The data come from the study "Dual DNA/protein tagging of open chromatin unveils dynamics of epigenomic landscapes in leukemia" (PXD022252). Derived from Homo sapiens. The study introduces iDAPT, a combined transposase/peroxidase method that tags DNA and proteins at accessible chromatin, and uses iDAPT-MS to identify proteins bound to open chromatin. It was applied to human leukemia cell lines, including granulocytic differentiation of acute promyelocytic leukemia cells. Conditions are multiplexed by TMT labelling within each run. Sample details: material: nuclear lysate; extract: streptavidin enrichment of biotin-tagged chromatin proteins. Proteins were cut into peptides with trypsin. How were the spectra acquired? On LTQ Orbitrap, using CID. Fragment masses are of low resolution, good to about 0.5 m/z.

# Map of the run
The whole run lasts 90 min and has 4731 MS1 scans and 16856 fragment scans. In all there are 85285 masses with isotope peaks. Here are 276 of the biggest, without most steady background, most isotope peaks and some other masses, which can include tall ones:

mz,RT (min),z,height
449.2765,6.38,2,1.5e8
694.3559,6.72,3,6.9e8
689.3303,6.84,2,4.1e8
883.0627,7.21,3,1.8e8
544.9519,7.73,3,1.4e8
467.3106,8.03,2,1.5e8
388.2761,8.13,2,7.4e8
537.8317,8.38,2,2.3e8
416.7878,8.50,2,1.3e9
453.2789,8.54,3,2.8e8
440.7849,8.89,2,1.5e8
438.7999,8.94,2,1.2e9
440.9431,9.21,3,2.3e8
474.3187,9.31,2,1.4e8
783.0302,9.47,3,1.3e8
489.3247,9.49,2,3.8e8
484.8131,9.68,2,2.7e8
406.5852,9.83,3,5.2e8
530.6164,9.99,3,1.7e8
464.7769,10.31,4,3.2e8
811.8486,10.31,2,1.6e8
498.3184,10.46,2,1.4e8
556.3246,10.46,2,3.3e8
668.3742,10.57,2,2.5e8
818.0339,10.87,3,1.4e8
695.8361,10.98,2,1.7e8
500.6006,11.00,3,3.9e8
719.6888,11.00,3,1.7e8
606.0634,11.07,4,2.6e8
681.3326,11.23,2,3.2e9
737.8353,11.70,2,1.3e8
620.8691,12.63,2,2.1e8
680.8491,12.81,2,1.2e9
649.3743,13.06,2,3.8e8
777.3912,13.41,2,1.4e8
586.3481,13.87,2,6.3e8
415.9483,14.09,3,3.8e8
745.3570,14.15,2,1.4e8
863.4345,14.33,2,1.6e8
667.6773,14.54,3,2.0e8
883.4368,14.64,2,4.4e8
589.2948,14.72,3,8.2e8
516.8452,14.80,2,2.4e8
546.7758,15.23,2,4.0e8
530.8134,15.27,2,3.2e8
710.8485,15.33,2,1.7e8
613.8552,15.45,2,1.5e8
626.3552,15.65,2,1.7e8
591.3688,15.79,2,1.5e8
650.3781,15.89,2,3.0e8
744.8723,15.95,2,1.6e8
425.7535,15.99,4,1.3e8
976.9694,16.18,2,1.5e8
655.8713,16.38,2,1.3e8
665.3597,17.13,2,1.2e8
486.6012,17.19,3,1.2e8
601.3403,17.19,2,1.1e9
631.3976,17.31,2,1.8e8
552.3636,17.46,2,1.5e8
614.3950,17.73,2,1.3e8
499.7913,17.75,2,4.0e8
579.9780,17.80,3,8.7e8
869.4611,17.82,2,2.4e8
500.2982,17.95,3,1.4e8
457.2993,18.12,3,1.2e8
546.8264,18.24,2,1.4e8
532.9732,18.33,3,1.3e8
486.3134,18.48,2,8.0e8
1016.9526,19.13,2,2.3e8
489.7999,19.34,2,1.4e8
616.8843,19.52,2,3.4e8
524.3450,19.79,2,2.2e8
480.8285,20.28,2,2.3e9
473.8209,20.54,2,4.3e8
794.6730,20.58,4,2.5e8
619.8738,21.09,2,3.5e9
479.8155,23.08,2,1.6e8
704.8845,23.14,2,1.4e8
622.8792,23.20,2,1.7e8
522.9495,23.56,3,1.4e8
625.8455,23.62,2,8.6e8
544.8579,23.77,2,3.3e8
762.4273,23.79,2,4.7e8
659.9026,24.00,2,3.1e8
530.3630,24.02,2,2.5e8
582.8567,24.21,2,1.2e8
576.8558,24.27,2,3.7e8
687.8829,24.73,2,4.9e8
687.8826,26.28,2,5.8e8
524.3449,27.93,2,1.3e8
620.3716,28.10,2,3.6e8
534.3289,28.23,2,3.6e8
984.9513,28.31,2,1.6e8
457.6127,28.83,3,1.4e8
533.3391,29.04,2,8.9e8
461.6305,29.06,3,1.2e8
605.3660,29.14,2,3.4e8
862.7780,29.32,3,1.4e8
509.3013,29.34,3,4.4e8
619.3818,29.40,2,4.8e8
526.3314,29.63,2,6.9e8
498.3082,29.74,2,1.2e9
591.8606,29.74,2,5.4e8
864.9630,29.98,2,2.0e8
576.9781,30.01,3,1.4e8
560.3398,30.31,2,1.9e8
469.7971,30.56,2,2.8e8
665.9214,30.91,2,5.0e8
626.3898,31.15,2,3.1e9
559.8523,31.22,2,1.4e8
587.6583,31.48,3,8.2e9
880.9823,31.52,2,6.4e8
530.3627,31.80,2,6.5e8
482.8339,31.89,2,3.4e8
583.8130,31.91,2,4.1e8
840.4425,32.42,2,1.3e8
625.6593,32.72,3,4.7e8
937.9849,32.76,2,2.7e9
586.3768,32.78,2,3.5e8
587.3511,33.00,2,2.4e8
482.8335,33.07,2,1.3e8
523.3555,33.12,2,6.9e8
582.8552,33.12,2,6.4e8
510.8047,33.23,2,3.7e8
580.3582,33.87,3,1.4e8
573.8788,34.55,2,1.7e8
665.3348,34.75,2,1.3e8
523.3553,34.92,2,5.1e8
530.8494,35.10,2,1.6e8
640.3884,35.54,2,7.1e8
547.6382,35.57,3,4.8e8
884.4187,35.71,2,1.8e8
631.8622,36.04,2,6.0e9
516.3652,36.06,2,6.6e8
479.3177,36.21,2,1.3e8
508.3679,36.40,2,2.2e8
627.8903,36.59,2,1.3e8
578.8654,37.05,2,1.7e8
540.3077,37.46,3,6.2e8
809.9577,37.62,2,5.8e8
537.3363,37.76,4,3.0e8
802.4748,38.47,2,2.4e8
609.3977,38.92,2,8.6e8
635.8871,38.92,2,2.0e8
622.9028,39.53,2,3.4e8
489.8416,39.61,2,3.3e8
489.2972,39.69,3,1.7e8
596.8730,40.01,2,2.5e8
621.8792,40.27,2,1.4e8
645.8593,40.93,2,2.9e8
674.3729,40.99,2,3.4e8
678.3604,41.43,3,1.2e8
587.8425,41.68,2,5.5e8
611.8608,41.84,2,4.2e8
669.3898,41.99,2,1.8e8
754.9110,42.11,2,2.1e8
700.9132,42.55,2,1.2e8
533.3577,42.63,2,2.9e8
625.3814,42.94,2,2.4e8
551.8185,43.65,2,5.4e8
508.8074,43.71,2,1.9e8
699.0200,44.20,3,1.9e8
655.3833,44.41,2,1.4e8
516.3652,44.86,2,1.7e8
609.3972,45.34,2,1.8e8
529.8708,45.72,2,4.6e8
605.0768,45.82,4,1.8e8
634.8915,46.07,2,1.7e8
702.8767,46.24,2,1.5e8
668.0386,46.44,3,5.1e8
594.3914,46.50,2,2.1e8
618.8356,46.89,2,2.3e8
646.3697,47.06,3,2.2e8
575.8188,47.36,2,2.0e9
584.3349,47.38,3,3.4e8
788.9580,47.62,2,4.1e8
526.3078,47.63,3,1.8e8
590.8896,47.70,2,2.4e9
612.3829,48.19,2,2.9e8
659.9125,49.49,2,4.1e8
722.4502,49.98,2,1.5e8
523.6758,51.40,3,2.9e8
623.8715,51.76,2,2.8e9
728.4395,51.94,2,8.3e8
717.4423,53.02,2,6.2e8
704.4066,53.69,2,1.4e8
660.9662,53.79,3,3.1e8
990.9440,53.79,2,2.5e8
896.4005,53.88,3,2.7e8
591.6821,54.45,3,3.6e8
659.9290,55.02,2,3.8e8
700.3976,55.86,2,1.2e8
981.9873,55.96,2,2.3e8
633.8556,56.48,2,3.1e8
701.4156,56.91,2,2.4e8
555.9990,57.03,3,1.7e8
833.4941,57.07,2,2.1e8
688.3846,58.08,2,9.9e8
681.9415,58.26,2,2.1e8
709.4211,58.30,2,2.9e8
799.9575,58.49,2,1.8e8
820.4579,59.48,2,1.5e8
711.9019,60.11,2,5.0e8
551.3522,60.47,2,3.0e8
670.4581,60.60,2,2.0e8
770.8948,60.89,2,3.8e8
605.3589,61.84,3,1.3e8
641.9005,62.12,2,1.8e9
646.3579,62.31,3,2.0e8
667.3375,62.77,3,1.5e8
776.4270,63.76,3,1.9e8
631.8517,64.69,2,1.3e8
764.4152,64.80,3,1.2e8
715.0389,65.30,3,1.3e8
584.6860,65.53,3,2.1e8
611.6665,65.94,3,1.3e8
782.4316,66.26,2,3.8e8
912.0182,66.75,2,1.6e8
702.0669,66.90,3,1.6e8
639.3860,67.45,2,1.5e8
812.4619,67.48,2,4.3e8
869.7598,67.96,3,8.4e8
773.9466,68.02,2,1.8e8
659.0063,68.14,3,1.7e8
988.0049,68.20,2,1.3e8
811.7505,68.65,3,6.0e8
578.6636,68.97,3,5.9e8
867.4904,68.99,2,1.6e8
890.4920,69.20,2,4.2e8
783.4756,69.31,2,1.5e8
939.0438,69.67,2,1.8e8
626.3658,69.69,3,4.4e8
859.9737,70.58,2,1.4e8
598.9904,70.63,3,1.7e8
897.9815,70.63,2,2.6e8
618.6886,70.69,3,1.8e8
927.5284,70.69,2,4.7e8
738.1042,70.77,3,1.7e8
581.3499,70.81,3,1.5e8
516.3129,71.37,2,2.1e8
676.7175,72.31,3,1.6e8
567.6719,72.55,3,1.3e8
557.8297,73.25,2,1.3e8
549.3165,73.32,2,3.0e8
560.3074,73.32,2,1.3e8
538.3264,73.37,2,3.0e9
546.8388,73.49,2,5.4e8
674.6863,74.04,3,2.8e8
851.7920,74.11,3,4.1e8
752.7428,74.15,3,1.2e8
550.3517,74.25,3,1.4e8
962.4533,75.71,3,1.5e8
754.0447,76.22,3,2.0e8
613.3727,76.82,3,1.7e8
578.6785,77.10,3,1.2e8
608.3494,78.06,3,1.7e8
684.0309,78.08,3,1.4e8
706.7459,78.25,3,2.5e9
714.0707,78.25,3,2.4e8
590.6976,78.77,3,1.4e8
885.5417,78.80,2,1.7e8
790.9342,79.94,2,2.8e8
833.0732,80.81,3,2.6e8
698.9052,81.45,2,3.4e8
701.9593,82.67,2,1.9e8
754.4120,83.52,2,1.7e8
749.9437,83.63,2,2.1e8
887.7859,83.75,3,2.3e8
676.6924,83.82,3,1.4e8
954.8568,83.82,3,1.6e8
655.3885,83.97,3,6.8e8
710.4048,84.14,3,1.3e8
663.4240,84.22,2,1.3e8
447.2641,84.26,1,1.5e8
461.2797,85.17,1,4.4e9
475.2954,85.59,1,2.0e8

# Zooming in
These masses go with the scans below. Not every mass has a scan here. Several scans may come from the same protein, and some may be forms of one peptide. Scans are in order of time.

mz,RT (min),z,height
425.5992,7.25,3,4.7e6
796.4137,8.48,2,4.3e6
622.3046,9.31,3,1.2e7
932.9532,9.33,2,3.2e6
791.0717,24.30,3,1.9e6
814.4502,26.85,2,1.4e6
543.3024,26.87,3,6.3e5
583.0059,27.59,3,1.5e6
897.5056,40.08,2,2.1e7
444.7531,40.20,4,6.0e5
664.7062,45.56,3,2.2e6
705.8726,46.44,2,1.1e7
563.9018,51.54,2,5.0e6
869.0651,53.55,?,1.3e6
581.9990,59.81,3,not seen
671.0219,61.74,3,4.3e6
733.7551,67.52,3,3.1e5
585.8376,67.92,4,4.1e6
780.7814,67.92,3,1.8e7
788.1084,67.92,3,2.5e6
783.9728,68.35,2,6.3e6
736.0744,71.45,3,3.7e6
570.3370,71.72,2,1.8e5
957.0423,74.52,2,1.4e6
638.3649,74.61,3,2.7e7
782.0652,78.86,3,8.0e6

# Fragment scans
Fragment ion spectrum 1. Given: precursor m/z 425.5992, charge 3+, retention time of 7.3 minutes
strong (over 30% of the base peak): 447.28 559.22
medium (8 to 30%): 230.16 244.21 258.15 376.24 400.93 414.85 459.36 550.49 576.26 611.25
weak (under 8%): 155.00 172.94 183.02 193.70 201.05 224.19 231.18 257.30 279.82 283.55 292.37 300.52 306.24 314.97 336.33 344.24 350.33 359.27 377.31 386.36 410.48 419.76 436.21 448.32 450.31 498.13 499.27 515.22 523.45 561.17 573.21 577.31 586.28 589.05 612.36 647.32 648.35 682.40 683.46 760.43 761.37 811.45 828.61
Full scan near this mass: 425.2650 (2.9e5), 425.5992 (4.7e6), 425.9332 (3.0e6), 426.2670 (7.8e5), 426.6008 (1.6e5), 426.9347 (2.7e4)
Potential peptides:
- (tmt)-REIAEAK(tmt) - 99%
Fragment assignments:
376.24 → y1+
447.28 → y2+
576.26 → y3+
647.32 → y4+
760.43 → y5+
193.70 → b1++
258.15 → b2++
350.33 → b4++
828.61 → b5+
414.85 → b5++
450.31 → b6++
359.27 → y1-NH3+
559.22 → y3-NH3+
611.25 → b3-NH3+
682.40 → b4-NH3+
811.45 → b5-NH3+
377.31 → y1+ 13C
448.32 → y2+ 13C
577.31 → y3+ 13C
612.36 → b3-NH3+ 13C
648.35 → y4+ 13C
683.46 → b4-NH3+ 13C

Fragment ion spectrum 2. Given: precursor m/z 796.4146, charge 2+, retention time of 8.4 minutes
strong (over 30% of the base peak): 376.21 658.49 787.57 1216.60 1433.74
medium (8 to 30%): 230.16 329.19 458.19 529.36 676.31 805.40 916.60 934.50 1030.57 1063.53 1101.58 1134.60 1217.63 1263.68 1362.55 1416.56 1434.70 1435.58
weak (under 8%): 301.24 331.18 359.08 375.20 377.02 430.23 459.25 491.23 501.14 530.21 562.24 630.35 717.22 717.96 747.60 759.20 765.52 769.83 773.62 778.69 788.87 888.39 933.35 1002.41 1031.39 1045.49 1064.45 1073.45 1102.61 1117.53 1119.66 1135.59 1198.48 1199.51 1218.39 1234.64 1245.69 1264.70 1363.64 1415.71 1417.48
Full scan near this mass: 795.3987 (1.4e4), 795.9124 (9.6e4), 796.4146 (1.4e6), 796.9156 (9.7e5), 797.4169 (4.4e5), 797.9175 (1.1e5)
Potential peptides:
- (tmt)-VEAEEENADK(tmt) - 99%
Fragment assignments:
376.21 → y1+
491.23 → y2+
562.24 → y3+
676.31 → y4+
805.40 → y5+
934.50 → y6+
1063.53 → y7+
1134.60 → y8+
1263.68 → y9+
329.19 → b1+
458.19 → b2+
529.36 → b3+
658.49 → b4+
916.60 → b6+
1030.57 → b7+
1101.58 → b8+
1216.60 → b9+
1045.49 → y7-H2O+
1245.69 → y9-H2O+
1198.48 → b9-H2O+
1199.51 → b9-NH3+
301.24 → a1+
430.23 → a2+
630.35 → a4+
888.39 → a6+
787.57 → p-H2O++
377.02 → y1+ 13C
459.25 → b2+ 13C
530.21 → b3+ 13C
1031.39 → b7+ 13C
1064.45 → y7+ 13C
1102.61 → b8+ 13C
1135.59 → y8+ 13C
1217.63 → b9+ 13C
1264.70 → y9+ 13C

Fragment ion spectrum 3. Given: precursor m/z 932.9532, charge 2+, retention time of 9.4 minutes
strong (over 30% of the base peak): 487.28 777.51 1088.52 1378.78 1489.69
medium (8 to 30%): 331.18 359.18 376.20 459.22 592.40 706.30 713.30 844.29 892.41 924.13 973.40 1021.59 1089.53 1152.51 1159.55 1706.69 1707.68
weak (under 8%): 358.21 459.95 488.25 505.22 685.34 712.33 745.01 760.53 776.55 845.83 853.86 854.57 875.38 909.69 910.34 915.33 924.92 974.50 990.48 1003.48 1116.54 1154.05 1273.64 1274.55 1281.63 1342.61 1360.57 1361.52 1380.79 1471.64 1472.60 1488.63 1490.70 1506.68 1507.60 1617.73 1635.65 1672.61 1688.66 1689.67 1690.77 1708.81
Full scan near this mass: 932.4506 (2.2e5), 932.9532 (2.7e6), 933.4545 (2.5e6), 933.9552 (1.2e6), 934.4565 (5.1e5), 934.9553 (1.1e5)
Potential peptides:
- (tmt)-EQPEMEDANSEK(tmt) - 99%
Fragment assignments:
376.20 → y1+
505.22 → y2+
592.40 → y3+
706.30 → y4+
777.51 → y5+
892.41 → y6+
1021.59 → y7+
1152.51 → y8+
1281.63 → y9+
1378.78 → y10+
1506.68 → y11+
359.18 → b1+
487.28 → b2+
713.30 → b4+
844.29 → b5+
973.40 → b6+
1088.52 → b7+
1159.55 → b8+
1273.64 → b9+
1489.69 → b11+
358.21 → y1-H2O+
760.53 → y5-NH3+
875.38 → y6-NH3+
1003.48 → y7-H2O+
1488.63 → y11-H2O+
1342.61 → b10-H2O+
1471.64 → b11-H2O+
331.18 → a1+
459.22 → a2+
685.34 → a4+
924.13 → p-H2O++
974.50 → b6+ 13C
1089.53 → b7+ 13C
1274.55 → b9+ 13C
1490.70 → b11+ 13C
1507.60 → y11+ 13C

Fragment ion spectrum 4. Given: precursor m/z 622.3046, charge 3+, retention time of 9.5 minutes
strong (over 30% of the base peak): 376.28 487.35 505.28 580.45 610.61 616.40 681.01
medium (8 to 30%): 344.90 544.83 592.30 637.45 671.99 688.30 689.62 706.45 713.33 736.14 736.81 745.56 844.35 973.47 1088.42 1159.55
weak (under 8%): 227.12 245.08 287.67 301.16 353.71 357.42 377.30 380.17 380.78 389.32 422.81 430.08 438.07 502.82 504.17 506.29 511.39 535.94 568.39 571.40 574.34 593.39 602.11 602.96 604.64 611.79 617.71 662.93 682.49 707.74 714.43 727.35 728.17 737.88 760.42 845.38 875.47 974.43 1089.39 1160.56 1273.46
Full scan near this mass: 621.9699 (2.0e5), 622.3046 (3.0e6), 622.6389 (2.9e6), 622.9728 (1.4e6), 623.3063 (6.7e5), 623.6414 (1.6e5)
Same neutral mass as scan 3, in a different charge state and at about the same time. Shared peaks include that scan's b6+, b7+, b8+, b9+, y1+, y2+, y3+ and y4+.
Potential peptides:
- (tmt)-EQPEMEDANSEK(tmt) - 99%
Fragment assignments:
376.28 → y1+
505.28 → y2+
592.30 → y3+
706.45 → y4+
353.71 → y4++
389.32 → y5++
689.62 → y10++
713.33 → b4+
844.35 → b5+
973.47 → b6+
1088.42 → b7+
544.83 → b7++
1159.55 → b8+
580.45 → b8++
1273.46 → b9+
637.45 → b9++
681.01 → b10++
574.34 → y3-H2O+
688.30 → y4-H2O+
760.42 → y5-NH3+
671.99 → b10-H2O++
487.35 → b6++ or b2+
736.81 → b11-H2O++ or b11-NH3++
745.56 → b11++ or y11-NH3++
616.40 → p-H2O+++
377.30 → y1+ 13C
506.29 → y2+ 13C
593.39 → y3+ 13C
714.43 → b4+ 13C
845.38 → b5+ 13C
974.43 → b6+ 13C
1089.39 → b7+ 13C
1160.56 → b8+ 13C

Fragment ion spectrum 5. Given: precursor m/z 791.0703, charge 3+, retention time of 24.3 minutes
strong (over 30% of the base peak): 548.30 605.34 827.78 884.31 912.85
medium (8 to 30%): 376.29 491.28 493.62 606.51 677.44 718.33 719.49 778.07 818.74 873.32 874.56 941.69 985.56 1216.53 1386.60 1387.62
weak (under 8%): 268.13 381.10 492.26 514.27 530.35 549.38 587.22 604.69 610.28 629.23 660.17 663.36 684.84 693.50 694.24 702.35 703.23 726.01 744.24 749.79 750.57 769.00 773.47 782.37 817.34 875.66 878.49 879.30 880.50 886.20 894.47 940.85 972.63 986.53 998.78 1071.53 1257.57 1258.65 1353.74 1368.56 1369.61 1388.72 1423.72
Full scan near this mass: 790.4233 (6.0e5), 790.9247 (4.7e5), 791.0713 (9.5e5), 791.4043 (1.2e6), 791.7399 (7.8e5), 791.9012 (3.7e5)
Potential peptides:
- (tmt)-QEEQEPTGEEPAVLGGDK(tmt) - 99%
Fragment assignments:
376.29 → y1+
491.28 → y2+
548.30 → y3+
605.34 → y4+
718.33 → y5+
817.34 → y6+
985.56 → y8+
493.62 → y8++
749.79 → y13++
878.49 → y15++
744.24 → b4+
873.32 → b5+
1071.53 → b7+
1257.57 → b9+
629.23 → b9++
1386.60 → b10+
778.07 → b12++
827.78 → b13++
884.31 → b14++
912.85 → b15++
940.85 → b16++
530.35 → y3-H2O+
587.22 → y4-H2O+
1368.56 → b10-H2O+
1369.61 → b10-NH3+
684.84 → b10-H2O++
492.26 → y2+ 13C
549.38 → y3+ 13C
606.51 → y4+ 13C
719.49 → y5+ 13C
986.53 → y8+ 13C
1258.65 → b9+ 13C
1387.62 → b10+ 13C

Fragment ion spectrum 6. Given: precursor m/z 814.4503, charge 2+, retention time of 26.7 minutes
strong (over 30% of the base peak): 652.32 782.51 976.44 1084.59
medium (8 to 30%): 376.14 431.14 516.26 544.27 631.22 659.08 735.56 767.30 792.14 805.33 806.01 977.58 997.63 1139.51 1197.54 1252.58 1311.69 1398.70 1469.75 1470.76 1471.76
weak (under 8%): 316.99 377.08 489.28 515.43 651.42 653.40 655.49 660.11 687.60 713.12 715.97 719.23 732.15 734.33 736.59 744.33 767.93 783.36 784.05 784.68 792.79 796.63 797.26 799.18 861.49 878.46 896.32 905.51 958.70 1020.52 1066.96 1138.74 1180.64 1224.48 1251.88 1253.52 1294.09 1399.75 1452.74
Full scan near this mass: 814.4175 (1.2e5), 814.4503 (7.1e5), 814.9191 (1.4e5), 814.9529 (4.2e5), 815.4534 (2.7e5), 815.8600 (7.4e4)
Potential peptides:
- (tmt)-SNLSTEDYIK(tmt) - 99%
Fragment assignments:
376.14 → y1+
489.28 → y2+
652.32 → y3+
767.30 → y4+
896.32 → y5+
997.63 → y6+
1084.59 → y7+
1197.54 → y8+
1311.69 → y9+
316.99 → b1+
431.14 → b2+
544.27 → b3+
631.22 → b4+
861.49 → b6+
976.44 → b7+
1139.51 → b8+
1252.58 → b9+
878.46 → y5-H2O+
1180.64 → y8-NH3+
516.26 → a3+
1224.48 → a9+
805.33 → p-H2O++
377.08 → y1+ 13C
653.40 → y3+ 13C
977.58 → b7+ 13C
1253.52 → b9+ 13C

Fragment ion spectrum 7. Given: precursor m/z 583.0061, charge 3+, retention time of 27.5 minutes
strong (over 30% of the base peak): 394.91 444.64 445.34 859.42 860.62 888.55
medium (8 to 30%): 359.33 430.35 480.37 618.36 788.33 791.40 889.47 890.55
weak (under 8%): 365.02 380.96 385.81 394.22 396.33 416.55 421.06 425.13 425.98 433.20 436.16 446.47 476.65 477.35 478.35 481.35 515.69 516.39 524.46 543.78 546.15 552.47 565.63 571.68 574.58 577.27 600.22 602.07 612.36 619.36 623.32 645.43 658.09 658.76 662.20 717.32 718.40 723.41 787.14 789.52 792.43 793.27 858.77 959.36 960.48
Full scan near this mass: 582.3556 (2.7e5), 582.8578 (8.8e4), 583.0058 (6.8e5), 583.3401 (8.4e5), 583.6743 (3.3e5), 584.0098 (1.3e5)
Potential peptides:
- (tmt)-ASTEVAAPPAVVLHR - 99%
Fragment assignments:
623.32 → y5+
791.40 → y7+
396.33 → y7++
888.55 → y8+
444.64 → y8++
480.37 → y9++
515.69 → y10++
618.36 → b4+
717.32 → b5+
359.33 → b5++
788.33 → b6+
394.91 → b6++
859.42 → b7+
430.35 → b7++
718.40 → b13++
787.14 → b14++
619.36 → b4+ 13C
792.43 → y7+ 13C
889.47 → y8+ 13C

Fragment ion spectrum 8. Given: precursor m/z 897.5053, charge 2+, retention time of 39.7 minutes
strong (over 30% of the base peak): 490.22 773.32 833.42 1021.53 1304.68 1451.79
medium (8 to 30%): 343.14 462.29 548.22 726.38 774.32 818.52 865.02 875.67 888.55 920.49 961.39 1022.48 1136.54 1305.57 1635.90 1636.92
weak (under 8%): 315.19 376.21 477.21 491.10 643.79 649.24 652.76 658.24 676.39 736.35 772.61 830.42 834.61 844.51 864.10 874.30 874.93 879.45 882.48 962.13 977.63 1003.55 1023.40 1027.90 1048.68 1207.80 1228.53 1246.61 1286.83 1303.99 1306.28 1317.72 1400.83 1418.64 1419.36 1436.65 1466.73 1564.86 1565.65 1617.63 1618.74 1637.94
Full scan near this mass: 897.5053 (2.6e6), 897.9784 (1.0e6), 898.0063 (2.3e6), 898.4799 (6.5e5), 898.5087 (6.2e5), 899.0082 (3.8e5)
Potential peptides:
- (tmt)-LFPADTSPSTATK(tmt) - 99%
Fragment assignments:
376.21 → y1+
477.21 → y2+
548.22 → y3+
649.24 → y4+
736.35 → y5+
833.42 → y6+
920.49 → y7+
1021.53 → y8+
1136.54 → y9+
1304.68 → y11+
652.76 → y11++
1451.79 → y12+
726.38 → y12++
343.14 → b1+
490.22 → b2+
658.24 → b4+
773.32 → b5+
874.30 → b6+
961.39 → b7+
1246.61 → b10+
1317.72 → b11+
1418.64 → b12+
1003.55 → y8-H2O+
643.79 → y11-H2O++
1228.53 → b10-H2O+
315.19 → a1+
462.29 → a2+
888.55 → p-H2O++
491.10 → b2+ 13C
774.32 → b5+ 13C
834.61 → y6+ 13C
1022.48 → y8+ 13C
1305.57 → y11+ 13C

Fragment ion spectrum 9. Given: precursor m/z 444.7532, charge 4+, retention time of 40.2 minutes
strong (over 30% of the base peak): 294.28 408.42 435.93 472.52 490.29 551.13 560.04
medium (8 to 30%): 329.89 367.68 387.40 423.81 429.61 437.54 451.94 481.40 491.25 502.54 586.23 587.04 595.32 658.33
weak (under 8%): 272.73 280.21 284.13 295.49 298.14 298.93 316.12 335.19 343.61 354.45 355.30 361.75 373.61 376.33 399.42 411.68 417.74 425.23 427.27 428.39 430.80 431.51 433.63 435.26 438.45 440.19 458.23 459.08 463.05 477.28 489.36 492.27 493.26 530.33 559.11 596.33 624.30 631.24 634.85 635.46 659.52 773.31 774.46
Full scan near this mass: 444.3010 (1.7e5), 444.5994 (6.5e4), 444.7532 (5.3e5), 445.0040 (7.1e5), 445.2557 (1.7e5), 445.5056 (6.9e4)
Potential peptides: unidentified

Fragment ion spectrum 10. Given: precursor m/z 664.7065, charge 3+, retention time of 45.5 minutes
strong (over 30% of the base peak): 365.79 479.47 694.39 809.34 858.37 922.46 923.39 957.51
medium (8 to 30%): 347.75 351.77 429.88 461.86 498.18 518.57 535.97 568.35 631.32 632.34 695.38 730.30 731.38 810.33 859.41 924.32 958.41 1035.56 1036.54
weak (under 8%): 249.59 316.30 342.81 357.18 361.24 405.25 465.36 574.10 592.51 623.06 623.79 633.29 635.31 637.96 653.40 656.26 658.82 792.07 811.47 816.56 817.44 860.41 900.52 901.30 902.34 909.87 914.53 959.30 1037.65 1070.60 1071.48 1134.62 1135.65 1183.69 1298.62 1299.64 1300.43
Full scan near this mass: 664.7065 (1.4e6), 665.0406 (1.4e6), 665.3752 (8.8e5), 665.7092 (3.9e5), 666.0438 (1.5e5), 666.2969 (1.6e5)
Potential peptides:
- (tmt)-SEQGVQVILDPVHSVR - 99%
Fragment assignments:
361.24 → y3+
498.18 → y4+
249.59 → y4++
694.39 → y6+
347.75 → y6++
809.34 → y7+
405.25 → y7++
922.46 → y8+
461.86 → y8++
1035.56 → y9+
518.57 → y9++
1134.62 → y10+
631.32 → b4+
730.30 → b5+
365.79 → b5++
858.37 → b6+
429.88 → b6++
957.51 → b7+
479.47 → b7++
1070.60 → b8+
535.97 → b8++
1183.69 → b9+
592.51 → b9++
1298.62 → b10+
816.56 → b13++
900.52 → b15-H2O++
632.34 → b4+ 13C
695.38 → y6+ 13C
731.38 → b5+ 13C
810.33 → y7+ 13C
859.41 → b6+ 13C
923.39 → y8+ 13C
958.41 → b7+ 13C
1036.54 → y9+ 13C
1071.48 → b8+ 13C

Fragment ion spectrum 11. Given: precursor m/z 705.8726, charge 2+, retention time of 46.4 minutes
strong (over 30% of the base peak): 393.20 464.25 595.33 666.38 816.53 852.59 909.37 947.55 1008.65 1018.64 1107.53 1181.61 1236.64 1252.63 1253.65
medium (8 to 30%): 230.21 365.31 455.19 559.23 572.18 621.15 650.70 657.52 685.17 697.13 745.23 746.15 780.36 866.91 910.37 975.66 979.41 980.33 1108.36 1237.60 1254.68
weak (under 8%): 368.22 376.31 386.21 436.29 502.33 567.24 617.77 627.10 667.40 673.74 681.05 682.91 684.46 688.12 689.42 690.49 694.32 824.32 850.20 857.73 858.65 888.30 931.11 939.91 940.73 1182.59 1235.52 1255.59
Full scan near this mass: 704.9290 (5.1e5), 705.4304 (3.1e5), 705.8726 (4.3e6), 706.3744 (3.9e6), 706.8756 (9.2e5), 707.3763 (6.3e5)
Potential peptides:
- (tmt)-YAMAWGVVER - 99%
Fragment assignments:
502.33 → y4+
559.23 → y5+
745.23 → y6+
816.53 → y7+
947.55 → y8+
1018.64 → y9+
393.20 → b1+
464.25 → b2+
595.33 → b3+
666.38 → b4+
852.59 → b5+
909.37 → b6+
1008.65 → b7+
1107.53 → b8+
1236.64 → b9+
386.21 → y3-NH3+
365.31 → a1+
436.29 → a2+
567.24 → a3+
697.13 → p-H2O++
667.40 → b4+ 13C
746.15 → y6+ 13C
910.37 → b6+ 13C
1108.36 → b8+ 13C
1237.60 → b9+ 13C

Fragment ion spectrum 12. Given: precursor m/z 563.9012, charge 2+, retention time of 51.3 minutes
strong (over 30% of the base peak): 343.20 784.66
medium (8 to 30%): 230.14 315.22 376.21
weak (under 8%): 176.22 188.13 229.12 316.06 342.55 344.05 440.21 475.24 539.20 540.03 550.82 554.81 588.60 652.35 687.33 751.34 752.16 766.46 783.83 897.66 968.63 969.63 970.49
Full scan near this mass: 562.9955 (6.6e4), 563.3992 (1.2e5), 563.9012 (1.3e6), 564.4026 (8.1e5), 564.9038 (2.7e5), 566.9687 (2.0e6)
Potential peptides: unidentified

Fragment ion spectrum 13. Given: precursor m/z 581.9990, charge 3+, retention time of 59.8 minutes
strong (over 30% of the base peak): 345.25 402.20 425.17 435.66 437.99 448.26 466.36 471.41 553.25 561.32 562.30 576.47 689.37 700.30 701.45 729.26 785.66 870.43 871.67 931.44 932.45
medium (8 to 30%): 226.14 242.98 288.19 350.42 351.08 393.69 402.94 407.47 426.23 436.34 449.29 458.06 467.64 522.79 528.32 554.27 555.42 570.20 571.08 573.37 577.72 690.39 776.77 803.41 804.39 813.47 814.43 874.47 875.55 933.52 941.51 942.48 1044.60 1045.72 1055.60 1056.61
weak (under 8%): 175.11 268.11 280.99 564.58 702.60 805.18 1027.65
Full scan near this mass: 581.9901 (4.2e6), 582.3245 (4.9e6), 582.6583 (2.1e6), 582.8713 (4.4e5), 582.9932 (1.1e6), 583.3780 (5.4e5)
Potential peptides:
- (tmt)-AFIQNAGLFQHLR - 99%
Fragment assignments:
175.11 → y1+
288.19 → y2+
425.17 → y3+
553.25 → y4+
700.30 → y5+
813.47 → y6+
407.47 → y6++
870.43 → y7+
435.66 → y7++
941.51 → y8+
471.41 → y8++
1055.60 → y9+
528.32 → y9++
448.26 → b2+
561.32 → b3+
689.37 → b4+
803.41 → b5+
874.47 → b6+
437.99 → b6++
931.44 → b7+
466.36 → b7++
1044.60 → b8+
522.79 → b8++
729.26 → b11++
785.66 → b12++
268.11 → y4-H2O++
1027.65 → b8-NH3+
426.23 → y3+ 13C
449.29 → b2+ 13C
554.27 → y4+ 13C
562.30 → b3+ 13C
690.39 → b4+ 13C
701.45 → y5+ 13C
804.39 → b5+ 13C
814.43 → y6+ 13C
875.55 → b6+ 13C
932.45 → b7+ 13C
942.48 → y8+ 13C
1045.72 → b8+ 13C
1056.61 → y9+ 13C

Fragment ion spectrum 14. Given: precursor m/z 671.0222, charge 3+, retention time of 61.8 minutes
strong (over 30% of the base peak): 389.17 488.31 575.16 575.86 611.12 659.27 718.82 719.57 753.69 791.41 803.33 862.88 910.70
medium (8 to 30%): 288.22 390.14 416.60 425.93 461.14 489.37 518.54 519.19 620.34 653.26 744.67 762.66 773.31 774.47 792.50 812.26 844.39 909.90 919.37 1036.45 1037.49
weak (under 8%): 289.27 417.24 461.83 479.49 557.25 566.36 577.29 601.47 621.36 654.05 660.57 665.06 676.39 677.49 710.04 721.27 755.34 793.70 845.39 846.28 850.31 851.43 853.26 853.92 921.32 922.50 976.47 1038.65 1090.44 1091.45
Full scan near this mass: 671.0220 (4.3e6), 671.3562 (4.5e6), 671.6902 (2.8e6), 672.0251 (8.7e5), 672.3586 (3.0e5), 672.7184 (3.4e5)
Potential peptides:
- (tmt)-FSGVTEADLADTSVTLR - 99%
Fragment assignments:
288.22 → y2+
389.17 → y3+
488.31 → y4+
676.39 → y6+
791.41 → y7+
1090.44 → y10+
620.34 → b4+
721.27 → b5+
850.31 → b6+
425.93 → b6++
921.32 → b7+
1036.45 → b8+
519.19 → b8++
611.12 → b10++
718.82 → b12++
762.66 → b13++
812.26 → b14++
862.88 → b15++
919.37 → b16++
557.25 → y5-H2O+
773.31 → y7-H2O+
844.39 → y8-H2O+
566.36 → b9-H2O++
909.90 → b16-H2O++
575.16 → b9++ or y5+
390.14 → y3+ 13C
489.37 → y4+ 13C
621.36 → b4+ 13C
677.49 → y6+ 13C
792.50 → y7+ 13C
851.43 → b6+ 13C
922.50 → b7+ 13C
1037.49 → b8+ 13C

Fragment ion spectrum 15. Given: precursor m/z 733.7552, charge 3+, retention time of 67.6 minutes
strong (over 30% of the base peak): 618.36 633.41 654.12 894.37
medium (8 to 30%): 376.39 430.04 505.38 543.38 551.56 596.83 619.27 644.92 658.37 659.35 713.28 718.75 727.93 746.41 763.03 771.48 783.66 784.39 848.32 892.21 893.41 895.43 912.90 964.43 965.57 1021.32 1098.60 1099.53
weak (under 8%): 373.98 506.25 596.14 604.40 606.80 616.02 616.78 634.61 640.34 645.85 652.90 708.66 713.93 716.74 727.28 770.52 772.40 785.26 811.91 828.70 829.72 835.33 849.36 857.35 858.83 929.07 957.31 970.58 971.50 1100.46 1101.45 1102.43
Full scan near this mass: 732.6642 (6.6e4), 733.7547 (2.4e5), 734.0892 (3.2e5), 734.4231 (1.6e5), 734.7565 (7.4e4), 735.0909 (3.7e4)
Potential peptides:
- (tmt)-ISIN(deam)QALQHAFIQEK(tmt) - 98%
Fragment assignments:
376.39 → y1+
505.38 → y2+
633.41 → y3+
746.41 → y4+
893.41 → y5+
964.43 → y6+
1101.45 → y7+
551.56 → y7++
771.48 → y11++
929.07 → y14++
543.38 → b3+
658.37 → b4+
857.35 → b6+
970.58 → b7+
1098.60 → b8+
618.36 → b9++
654.12 → b10++
784.39 → b12++
848.32 → b13++
912.90 → b14++
640.34 → b4-H2O+
644.92 → b10-H2O++
506.25 → y2+ 13C
634.61 → y3+ 13C
965.57 → y6+ 13C
1099.53 → b8+ 13C

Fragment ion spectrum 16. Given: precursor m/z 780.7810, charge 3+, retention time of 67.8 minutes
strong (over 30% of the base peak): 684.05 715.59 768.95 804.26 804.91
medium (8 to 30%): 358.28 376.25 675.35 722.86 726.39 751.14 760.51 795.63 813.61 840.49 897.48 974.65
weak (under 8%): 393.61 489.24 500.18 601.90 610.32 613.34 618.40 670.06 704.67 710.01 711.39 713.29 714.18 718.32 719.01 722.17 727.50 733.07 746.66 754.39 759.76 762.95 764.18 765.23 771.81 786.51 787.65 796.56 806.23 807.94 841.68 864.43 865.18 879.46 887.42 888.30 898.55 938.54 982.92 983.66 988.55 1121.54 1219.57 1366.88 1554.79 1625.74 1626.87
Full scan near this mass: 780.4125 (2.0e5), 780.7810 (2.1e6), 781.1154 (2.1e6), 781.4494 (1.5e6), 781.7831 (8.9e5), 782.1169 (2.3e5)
Potential peptides:
- (tmt)-AAGALLNGPPQFSTAPEIK(tmt) - 99%
Fragment assignments:
376.25 → y1+
489.24 → y2+
618.40 → y3+
715.59 → y4+
786.51 → y5+
887.42 → y6+
974.65 → y7+
722.86 → y11++
751.14 → y12++
807.94 → y13++
500.18 → b4+
613.34 → b5+
726.39 → b6+
840.49 → b7+
897.48 → b8+
1219.57 → b11+
610.32 → b11++
684.05 → b12++
1554.79 → b14+
1625.74 → b15+
813.61 → b15++
982.92 → b18++
879.46 → b8-H2O+
718.32 → b13-H2O++
768.95 → b14-H2O++
804.26 → b15-H2O++
358.28 → y1-H2O+ or y4++
675.35 → b12-H2O++ or b12-NH3++
787.65 → y5+ 13C
841.68 → b7+ 13C
888.30 → y6+ 13C
898.55 → b8+ 13C
1626.87 → b15+ 13C

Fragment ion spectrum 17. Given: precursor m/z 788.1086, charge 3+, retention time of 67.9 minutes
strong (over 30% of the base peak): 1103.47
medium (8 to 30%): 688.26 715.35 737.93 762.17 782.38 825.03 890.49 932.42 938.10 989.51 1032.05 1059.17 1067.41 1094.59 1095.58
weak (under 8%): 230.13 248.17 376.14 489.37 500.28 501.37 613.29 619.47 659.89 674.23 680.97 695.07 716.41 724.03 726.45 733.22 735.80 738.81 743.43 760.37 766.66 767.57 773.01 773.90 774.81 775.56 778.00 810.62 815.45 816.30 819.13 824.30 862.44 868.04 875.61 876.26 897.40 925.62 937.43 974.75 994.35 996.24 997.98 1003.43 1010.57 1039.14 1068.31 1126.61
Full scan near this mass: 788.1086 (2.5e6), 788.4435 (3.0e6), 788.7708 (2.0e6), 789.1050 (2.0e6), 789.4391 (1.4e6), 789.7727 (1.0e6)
Against scan 16, this peptide measures about 21.98 Da heavier. Shared peaks include that scan's b4+, b5+, b6+, b8+, y1+ and y2+. Moved by the same mass, divided by the ion's charge: scan 16's y12++ to 762.17.
Potential peptides:
- (tmt)-AAGALLNGPPQFSTAPEIK(tmt) with a sodium ion in place of a proton (+21.982 Da); the site is not settled - 90%
Fragment assignments:
376.14 → y1+
489.37 → y2+
762.17 → y12++
875.61 → y14++
932.42 → y15++
1032.05 → y18++
500.28 → b4+
613.29 → b5+
726.45 → b6+
897.40 → b8+
778.00 → b14++
782.38 → p-H2O+++

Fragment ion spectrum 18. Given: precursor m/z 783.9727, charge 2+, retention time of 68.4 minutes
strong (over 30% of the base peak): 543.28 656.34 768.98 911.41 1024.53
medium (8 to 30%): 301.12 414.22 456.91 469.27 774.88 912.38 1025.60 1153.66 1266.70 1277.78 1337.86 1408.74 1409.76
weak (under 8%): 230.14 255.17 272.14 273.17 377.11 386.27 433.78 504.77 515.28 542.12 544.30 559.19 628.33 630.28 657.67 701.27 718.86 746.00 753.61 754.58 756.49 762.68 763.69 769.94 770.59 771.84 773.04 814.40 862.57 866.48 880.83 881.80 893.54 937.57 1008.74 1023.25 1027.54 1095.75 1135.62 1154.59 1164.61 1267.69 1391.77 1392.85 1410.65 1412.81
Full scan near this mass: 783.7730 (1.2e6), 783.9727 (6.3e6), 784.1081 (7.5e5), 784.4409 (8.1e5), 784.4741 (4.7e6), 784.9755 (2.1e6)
Potential peptides:
- (tmt)-ALELPLAASSIPR - 99%
Fragment assignments:
272.14 → y2+
559.19 → y5+
630.28 → y6+
701.27 → y7+
814.40 → y8+
911.41 → y9+
1024.53 → y10+
1153.66 → y11+
1266.70 → y12+
301.12 → b1+
414.22 → b2+
543.28 → b3+
656.34 → b4+
866.48 → b6+
937.57 → b7+
1095.75 → b9+
1392.85 → b12+
255.17 → y2-NH3+
893.54 → y9-H2O+
1135.62 → y11-H2O+
1164.61 → b10-H2O+
1277.78 → b11-H2O+
273.17 → a1+
386.27 → a2+
515.28 → a3+
628.33 → a4+
774.88 → p-H2O++
544.30 → b3+ 13C
912.38 → y9+ 13C
1025.60 → y10+ 13C

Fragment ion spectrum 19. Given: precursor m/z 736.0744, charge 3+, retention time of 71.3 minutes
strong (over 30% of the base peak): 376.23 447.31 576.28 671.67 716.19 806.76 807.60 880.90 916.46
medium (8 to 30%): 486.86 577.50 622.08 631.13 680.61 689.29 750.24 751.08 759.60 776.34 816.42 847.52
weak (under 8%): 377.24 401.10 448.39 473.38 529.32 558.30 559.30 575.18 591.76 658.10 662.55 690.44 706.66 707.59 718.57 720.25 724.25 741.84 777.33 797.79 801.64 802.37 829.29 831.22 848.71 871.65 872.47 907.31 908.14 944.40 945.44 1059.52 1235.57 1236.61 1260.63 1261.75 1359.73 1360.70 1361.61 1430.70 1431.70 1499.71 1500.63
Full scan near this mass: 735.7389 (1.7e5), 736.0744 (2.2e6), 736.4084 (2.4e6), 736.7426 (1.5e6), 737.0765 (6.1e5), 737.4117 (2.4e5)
Potential peptides:
- (tmt)-LWSTNLDNSVASIEAK(tmt) - 99%
Fragment assignments:
376.23 → y1+
447.31 → y2+
576.28 → y3+
689.29 → y4+
776.34 → y5+
847.52 → y6+
529.32 → b2+
944.40 → b6+
1059.52 → b7+
1260.63 → b9+
631.13 → b9++
1359.73 → b10+
680.61 → b10++
1430.70 → b11+
716.19 → b11++
759.60 → b12++
816.42 → b13++
880.90 → b14++
916.46 → b15++
558.30 → y3-H2O+
622.08 → b9-H2O++
671.67 → b10-H2O++
1499.71 → b12-H2O+
750.24 → b12-H2O++
806.76 → b13-H2O++
377.24 → y1+ 13C
448.39 → y2+ 13C
559.30 → y3-H2O+ 13C
690.44 → y4+ 13C
777.33 → y5+ 13C
848.71 → y6+ 13C
945.44 → b6+ 13C
1360.70 → b10+ 13C
1431.70 → b11+ 13C
1500.63 → b12-H2O+ 13C

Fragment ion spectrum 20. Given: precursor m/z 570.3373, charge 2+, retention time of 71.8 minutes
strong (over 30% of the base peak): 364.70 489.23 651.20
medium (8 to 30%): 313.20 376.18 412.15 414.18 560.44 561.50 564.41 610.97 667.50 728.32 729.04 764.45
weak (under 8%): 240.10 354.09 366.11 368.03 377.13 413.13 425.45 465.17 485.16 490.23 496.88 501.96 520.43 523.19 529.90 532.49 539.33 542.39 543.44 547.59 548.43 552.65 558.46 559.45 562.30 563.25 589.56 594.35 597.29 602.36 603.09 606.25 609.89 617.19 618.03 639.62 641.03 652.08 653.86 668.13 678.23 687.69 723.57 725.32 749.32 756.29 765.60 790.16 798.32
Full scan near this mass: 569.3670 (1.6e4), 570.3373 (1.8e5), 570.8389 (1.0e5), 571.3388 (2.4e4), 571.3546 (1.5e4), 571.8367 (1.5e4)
Potential peptides: unidentified

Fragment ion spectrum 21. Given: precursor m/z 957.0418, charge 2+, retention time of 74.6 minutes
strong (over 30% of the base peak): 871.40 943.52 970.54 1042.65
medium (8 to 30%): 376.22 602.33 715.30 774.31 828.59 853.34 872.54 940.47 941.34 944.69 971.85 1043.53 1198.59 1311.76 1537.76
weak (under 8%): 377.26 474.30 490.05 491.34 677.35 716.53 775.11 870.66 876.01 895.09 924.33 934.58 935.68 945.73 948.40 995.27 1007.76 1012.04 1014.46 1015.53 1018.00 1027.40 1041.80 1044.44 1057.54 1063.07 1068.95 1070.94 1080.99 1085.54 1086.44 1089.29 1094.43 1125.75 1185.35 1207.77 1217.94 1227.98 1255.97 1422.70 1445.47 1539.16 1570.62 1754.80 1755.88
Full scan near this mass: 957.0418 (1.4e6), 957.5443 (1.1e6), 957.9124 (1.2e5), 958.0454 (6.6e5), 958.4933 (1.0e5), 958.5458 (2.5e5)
Potential peptides:
- (tmt)-IMQLLDVPPGEDK(tmt) - 99%
Fragment assignments:
376.22 → y1+
491.34 → y2+
677.35 → y4+
774.31 → y5+
871.40 → y6+
970.54 → y7+
1085.54 → y8+
1198.59 → y9+
1311.76 → y10+
474.30 → b2+
602.33 → b3+
715.30 → b4+
828.59 → b5+
943.52 → b6+
1042.65 → b7+
1537.76 → b12+
853.34 → y6-H2O+
377.26 → y1+ 13C
775.11 → y5+ 13C
872.54 → y6+ 13C
944.69 → b6+ 13C
1043.53 → b7+ 13C
1086.44 → y8+ 13C

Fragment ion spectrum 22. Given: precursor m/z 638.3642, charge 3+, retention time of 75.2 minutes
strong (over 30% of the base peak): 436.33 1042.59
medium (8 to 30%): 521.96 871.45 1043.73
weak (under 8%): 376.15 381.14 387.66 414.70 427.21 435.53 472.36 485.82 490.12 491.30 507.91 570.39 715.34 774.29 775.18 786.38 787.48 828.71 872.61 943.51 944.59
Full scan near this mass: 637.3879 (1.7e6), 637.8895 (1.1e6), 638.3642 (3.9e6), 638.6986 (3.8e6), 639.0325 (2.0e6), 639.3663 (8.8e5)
Same neutral mass as scan 21, at another charge. Recurring here: that scan's b4+, b6+, b7+, y2+, y5+ and y6+.
Potential peptides:
- (tmt)-IMQLLDVPPGEDK(tmt) - 99%
Fragment assignments:
491.30 → y2+
774.29 → y5+
871.45 → y6+
436.33 → y6++
715.34 → b4+
414.70 → b5++
943.51 → b6+
472.36 → b6++
1042.59 → b7+
521.96 → b7++
570.39 → b8++
775.18 → y5+ 13C
872.61 → y6+ 13C
944.59 → b6+ 13C
1043.73 → b7+ 13C

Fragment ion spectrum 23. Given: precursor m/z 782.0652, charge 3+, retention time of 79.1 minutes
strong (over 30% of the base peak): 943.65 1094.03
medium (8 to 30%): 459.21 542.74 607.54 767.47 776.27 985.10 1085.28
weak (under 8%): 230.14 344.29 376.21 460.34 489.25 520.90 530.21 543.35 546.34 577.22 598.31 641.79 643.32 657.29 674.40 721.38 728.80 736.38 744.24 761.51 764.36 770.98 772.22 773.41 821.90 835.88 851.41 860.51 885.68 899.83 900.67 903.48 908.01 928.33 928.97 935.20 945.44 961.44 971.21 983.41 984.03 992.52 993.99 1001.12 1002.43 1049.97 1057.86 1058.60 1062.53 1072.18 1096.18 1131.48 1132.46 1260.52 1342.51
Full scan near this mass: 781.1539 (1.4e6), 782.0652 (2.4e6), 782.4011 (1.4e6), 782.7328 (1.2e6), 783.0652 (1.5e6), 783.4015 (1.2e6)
Potential peptides:
- (tmt)-NDALEMVEETTWQGLK(tmt) with a sodium ion in place of a proton (+21.982 Da) (unlocalised) - 90%
Fragment assignments:
376.21 → y1+
546.34 → y3+
674.40 → y4+
860.51 → y5+
1062.53 → y7+
607.54 → y8++
1342.51 → y9+
721.38 → y10++
851.41 → y12++
908.01 → y13++
943.65 → y14++
1001.12 → y15++
344.29 → b1+
459.21 → b2+
530.21 → b3+
643.32 → b4+
772.22 → b5+
903.48 → b6+
1002.43 → b7+
1131.48 → b8+
641.79 → b9++
835.88 → b12++
899.83 → b13++
928.33 → b14++
985.10 → b15++
776.27 → p-H2O+++
460.34 → b2+ 13C
773.41 → b5+ 13C
1132.46 → b8+ 13C

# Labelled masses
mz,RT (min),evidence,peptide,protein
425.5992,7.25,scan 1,(tmt)-REIAEAK(tmt),THOC2
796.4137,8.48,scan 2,(tmt)-VEAEEENADK(tmt),SATB2
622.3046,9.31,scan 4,(tmt)-EQPEMEDANSEK(tmt),PRP4K
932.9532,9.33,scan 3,(tmt)-EQPEMEDANSEK(tmt),PRP4K
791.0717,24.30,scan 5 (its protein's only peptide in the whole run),(tmt)-QEEQEPTGEEPAVLGGDK(tmt),ALKBH2 (rests on one peptide)
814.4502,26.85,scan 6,(tmt)-SNLSTEDYIK(tmt),THOC2
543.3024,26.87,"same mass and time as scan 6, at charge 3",(tmt)-SNLSTEDYIK(tmt),THOC2
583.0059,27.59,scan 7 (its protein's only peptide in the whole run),(tmt)-ASTEVAAPPAVVLHR,STARD8 (rests on one peptide)
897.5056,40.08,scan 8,(tmt)-LFPADTSPSTATK(tmt),ZCCHC8
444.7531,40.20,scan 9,unknown,-
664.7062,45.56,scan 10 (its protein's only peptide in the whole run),(tmt)-SEQGVQVILDPVHSVR,TMEM183A (or a close relative) (rests on one peptide)
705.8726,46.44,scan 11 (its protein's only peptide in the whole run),(tmt)-YAMAWGVVER,LACTB (rests on one peptide)
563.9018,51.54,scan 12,unknown,-
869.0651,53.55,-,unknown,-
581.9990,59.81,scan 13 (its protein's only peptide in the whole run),(tmt)-AFIQNAGLFQHLR,ZSCAN31 (rests on one peptide)
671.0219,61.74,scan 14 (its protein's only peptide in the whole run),(tmt)-FSGVTEADLADTSVTLR,REXO1 (rests on one peptide)
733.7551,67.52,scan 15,(tmt)-ISIN(deam)QALQHAFIQEK(tmt),PRP4K
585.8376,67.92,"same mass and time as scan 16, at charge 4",(tmt)-AAGALLNGPPQFSTAPEIK(tmt),CNOT3
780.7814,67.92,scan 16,(tmt)-AAGALLNGPPQFSTAPEIK(tmt),CNOT3
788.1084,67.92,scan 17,"(tmt)-AAGALLNGPPQFSTAPEIK(tmt) and a sodium ion in place of a proton (+21.982 Da), position not fixed by the fragments",CNOT3
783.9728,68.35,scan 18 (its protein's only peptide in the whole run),(tmt)-ALELPLAASSIPR,MAP1S (rests on one peptide)
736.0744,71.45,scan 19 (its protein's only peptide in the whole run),(tmt)-LWSTNLDNSVASIEAK(tmt),COP1 (rests on one peptide)
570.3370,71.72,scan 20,unknown,-
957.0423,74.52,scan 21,(tmt)-IMQLLDVPPGEDK(tmt),FARSB
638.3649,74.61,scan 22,(tmt)-IMQLLDVPPGEDK(tmt),FARSB
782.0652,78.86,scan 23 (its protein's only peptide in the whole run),"(tmt)-NDALEMVEETTWQGLK(tmt) and a sodium ion in place of a proton (+21.982 Da), position not fixed by the fragments",ACADVL (rests on one peptide)

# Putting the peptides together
- Scans 1 and 6: 2 peptides of THO complex subunit 2 (THOC2, Q8NI27). These scans cover residues 301-307 and 786-795 of its 1593 residues.
- Scans 3, 4 and 15: 2 peptides of Serine/threonine-protein kinase PRP4 homolog (PRP4K, Q13523). These scans cover residues 11-22 and 992-1006 of its 1007 residues.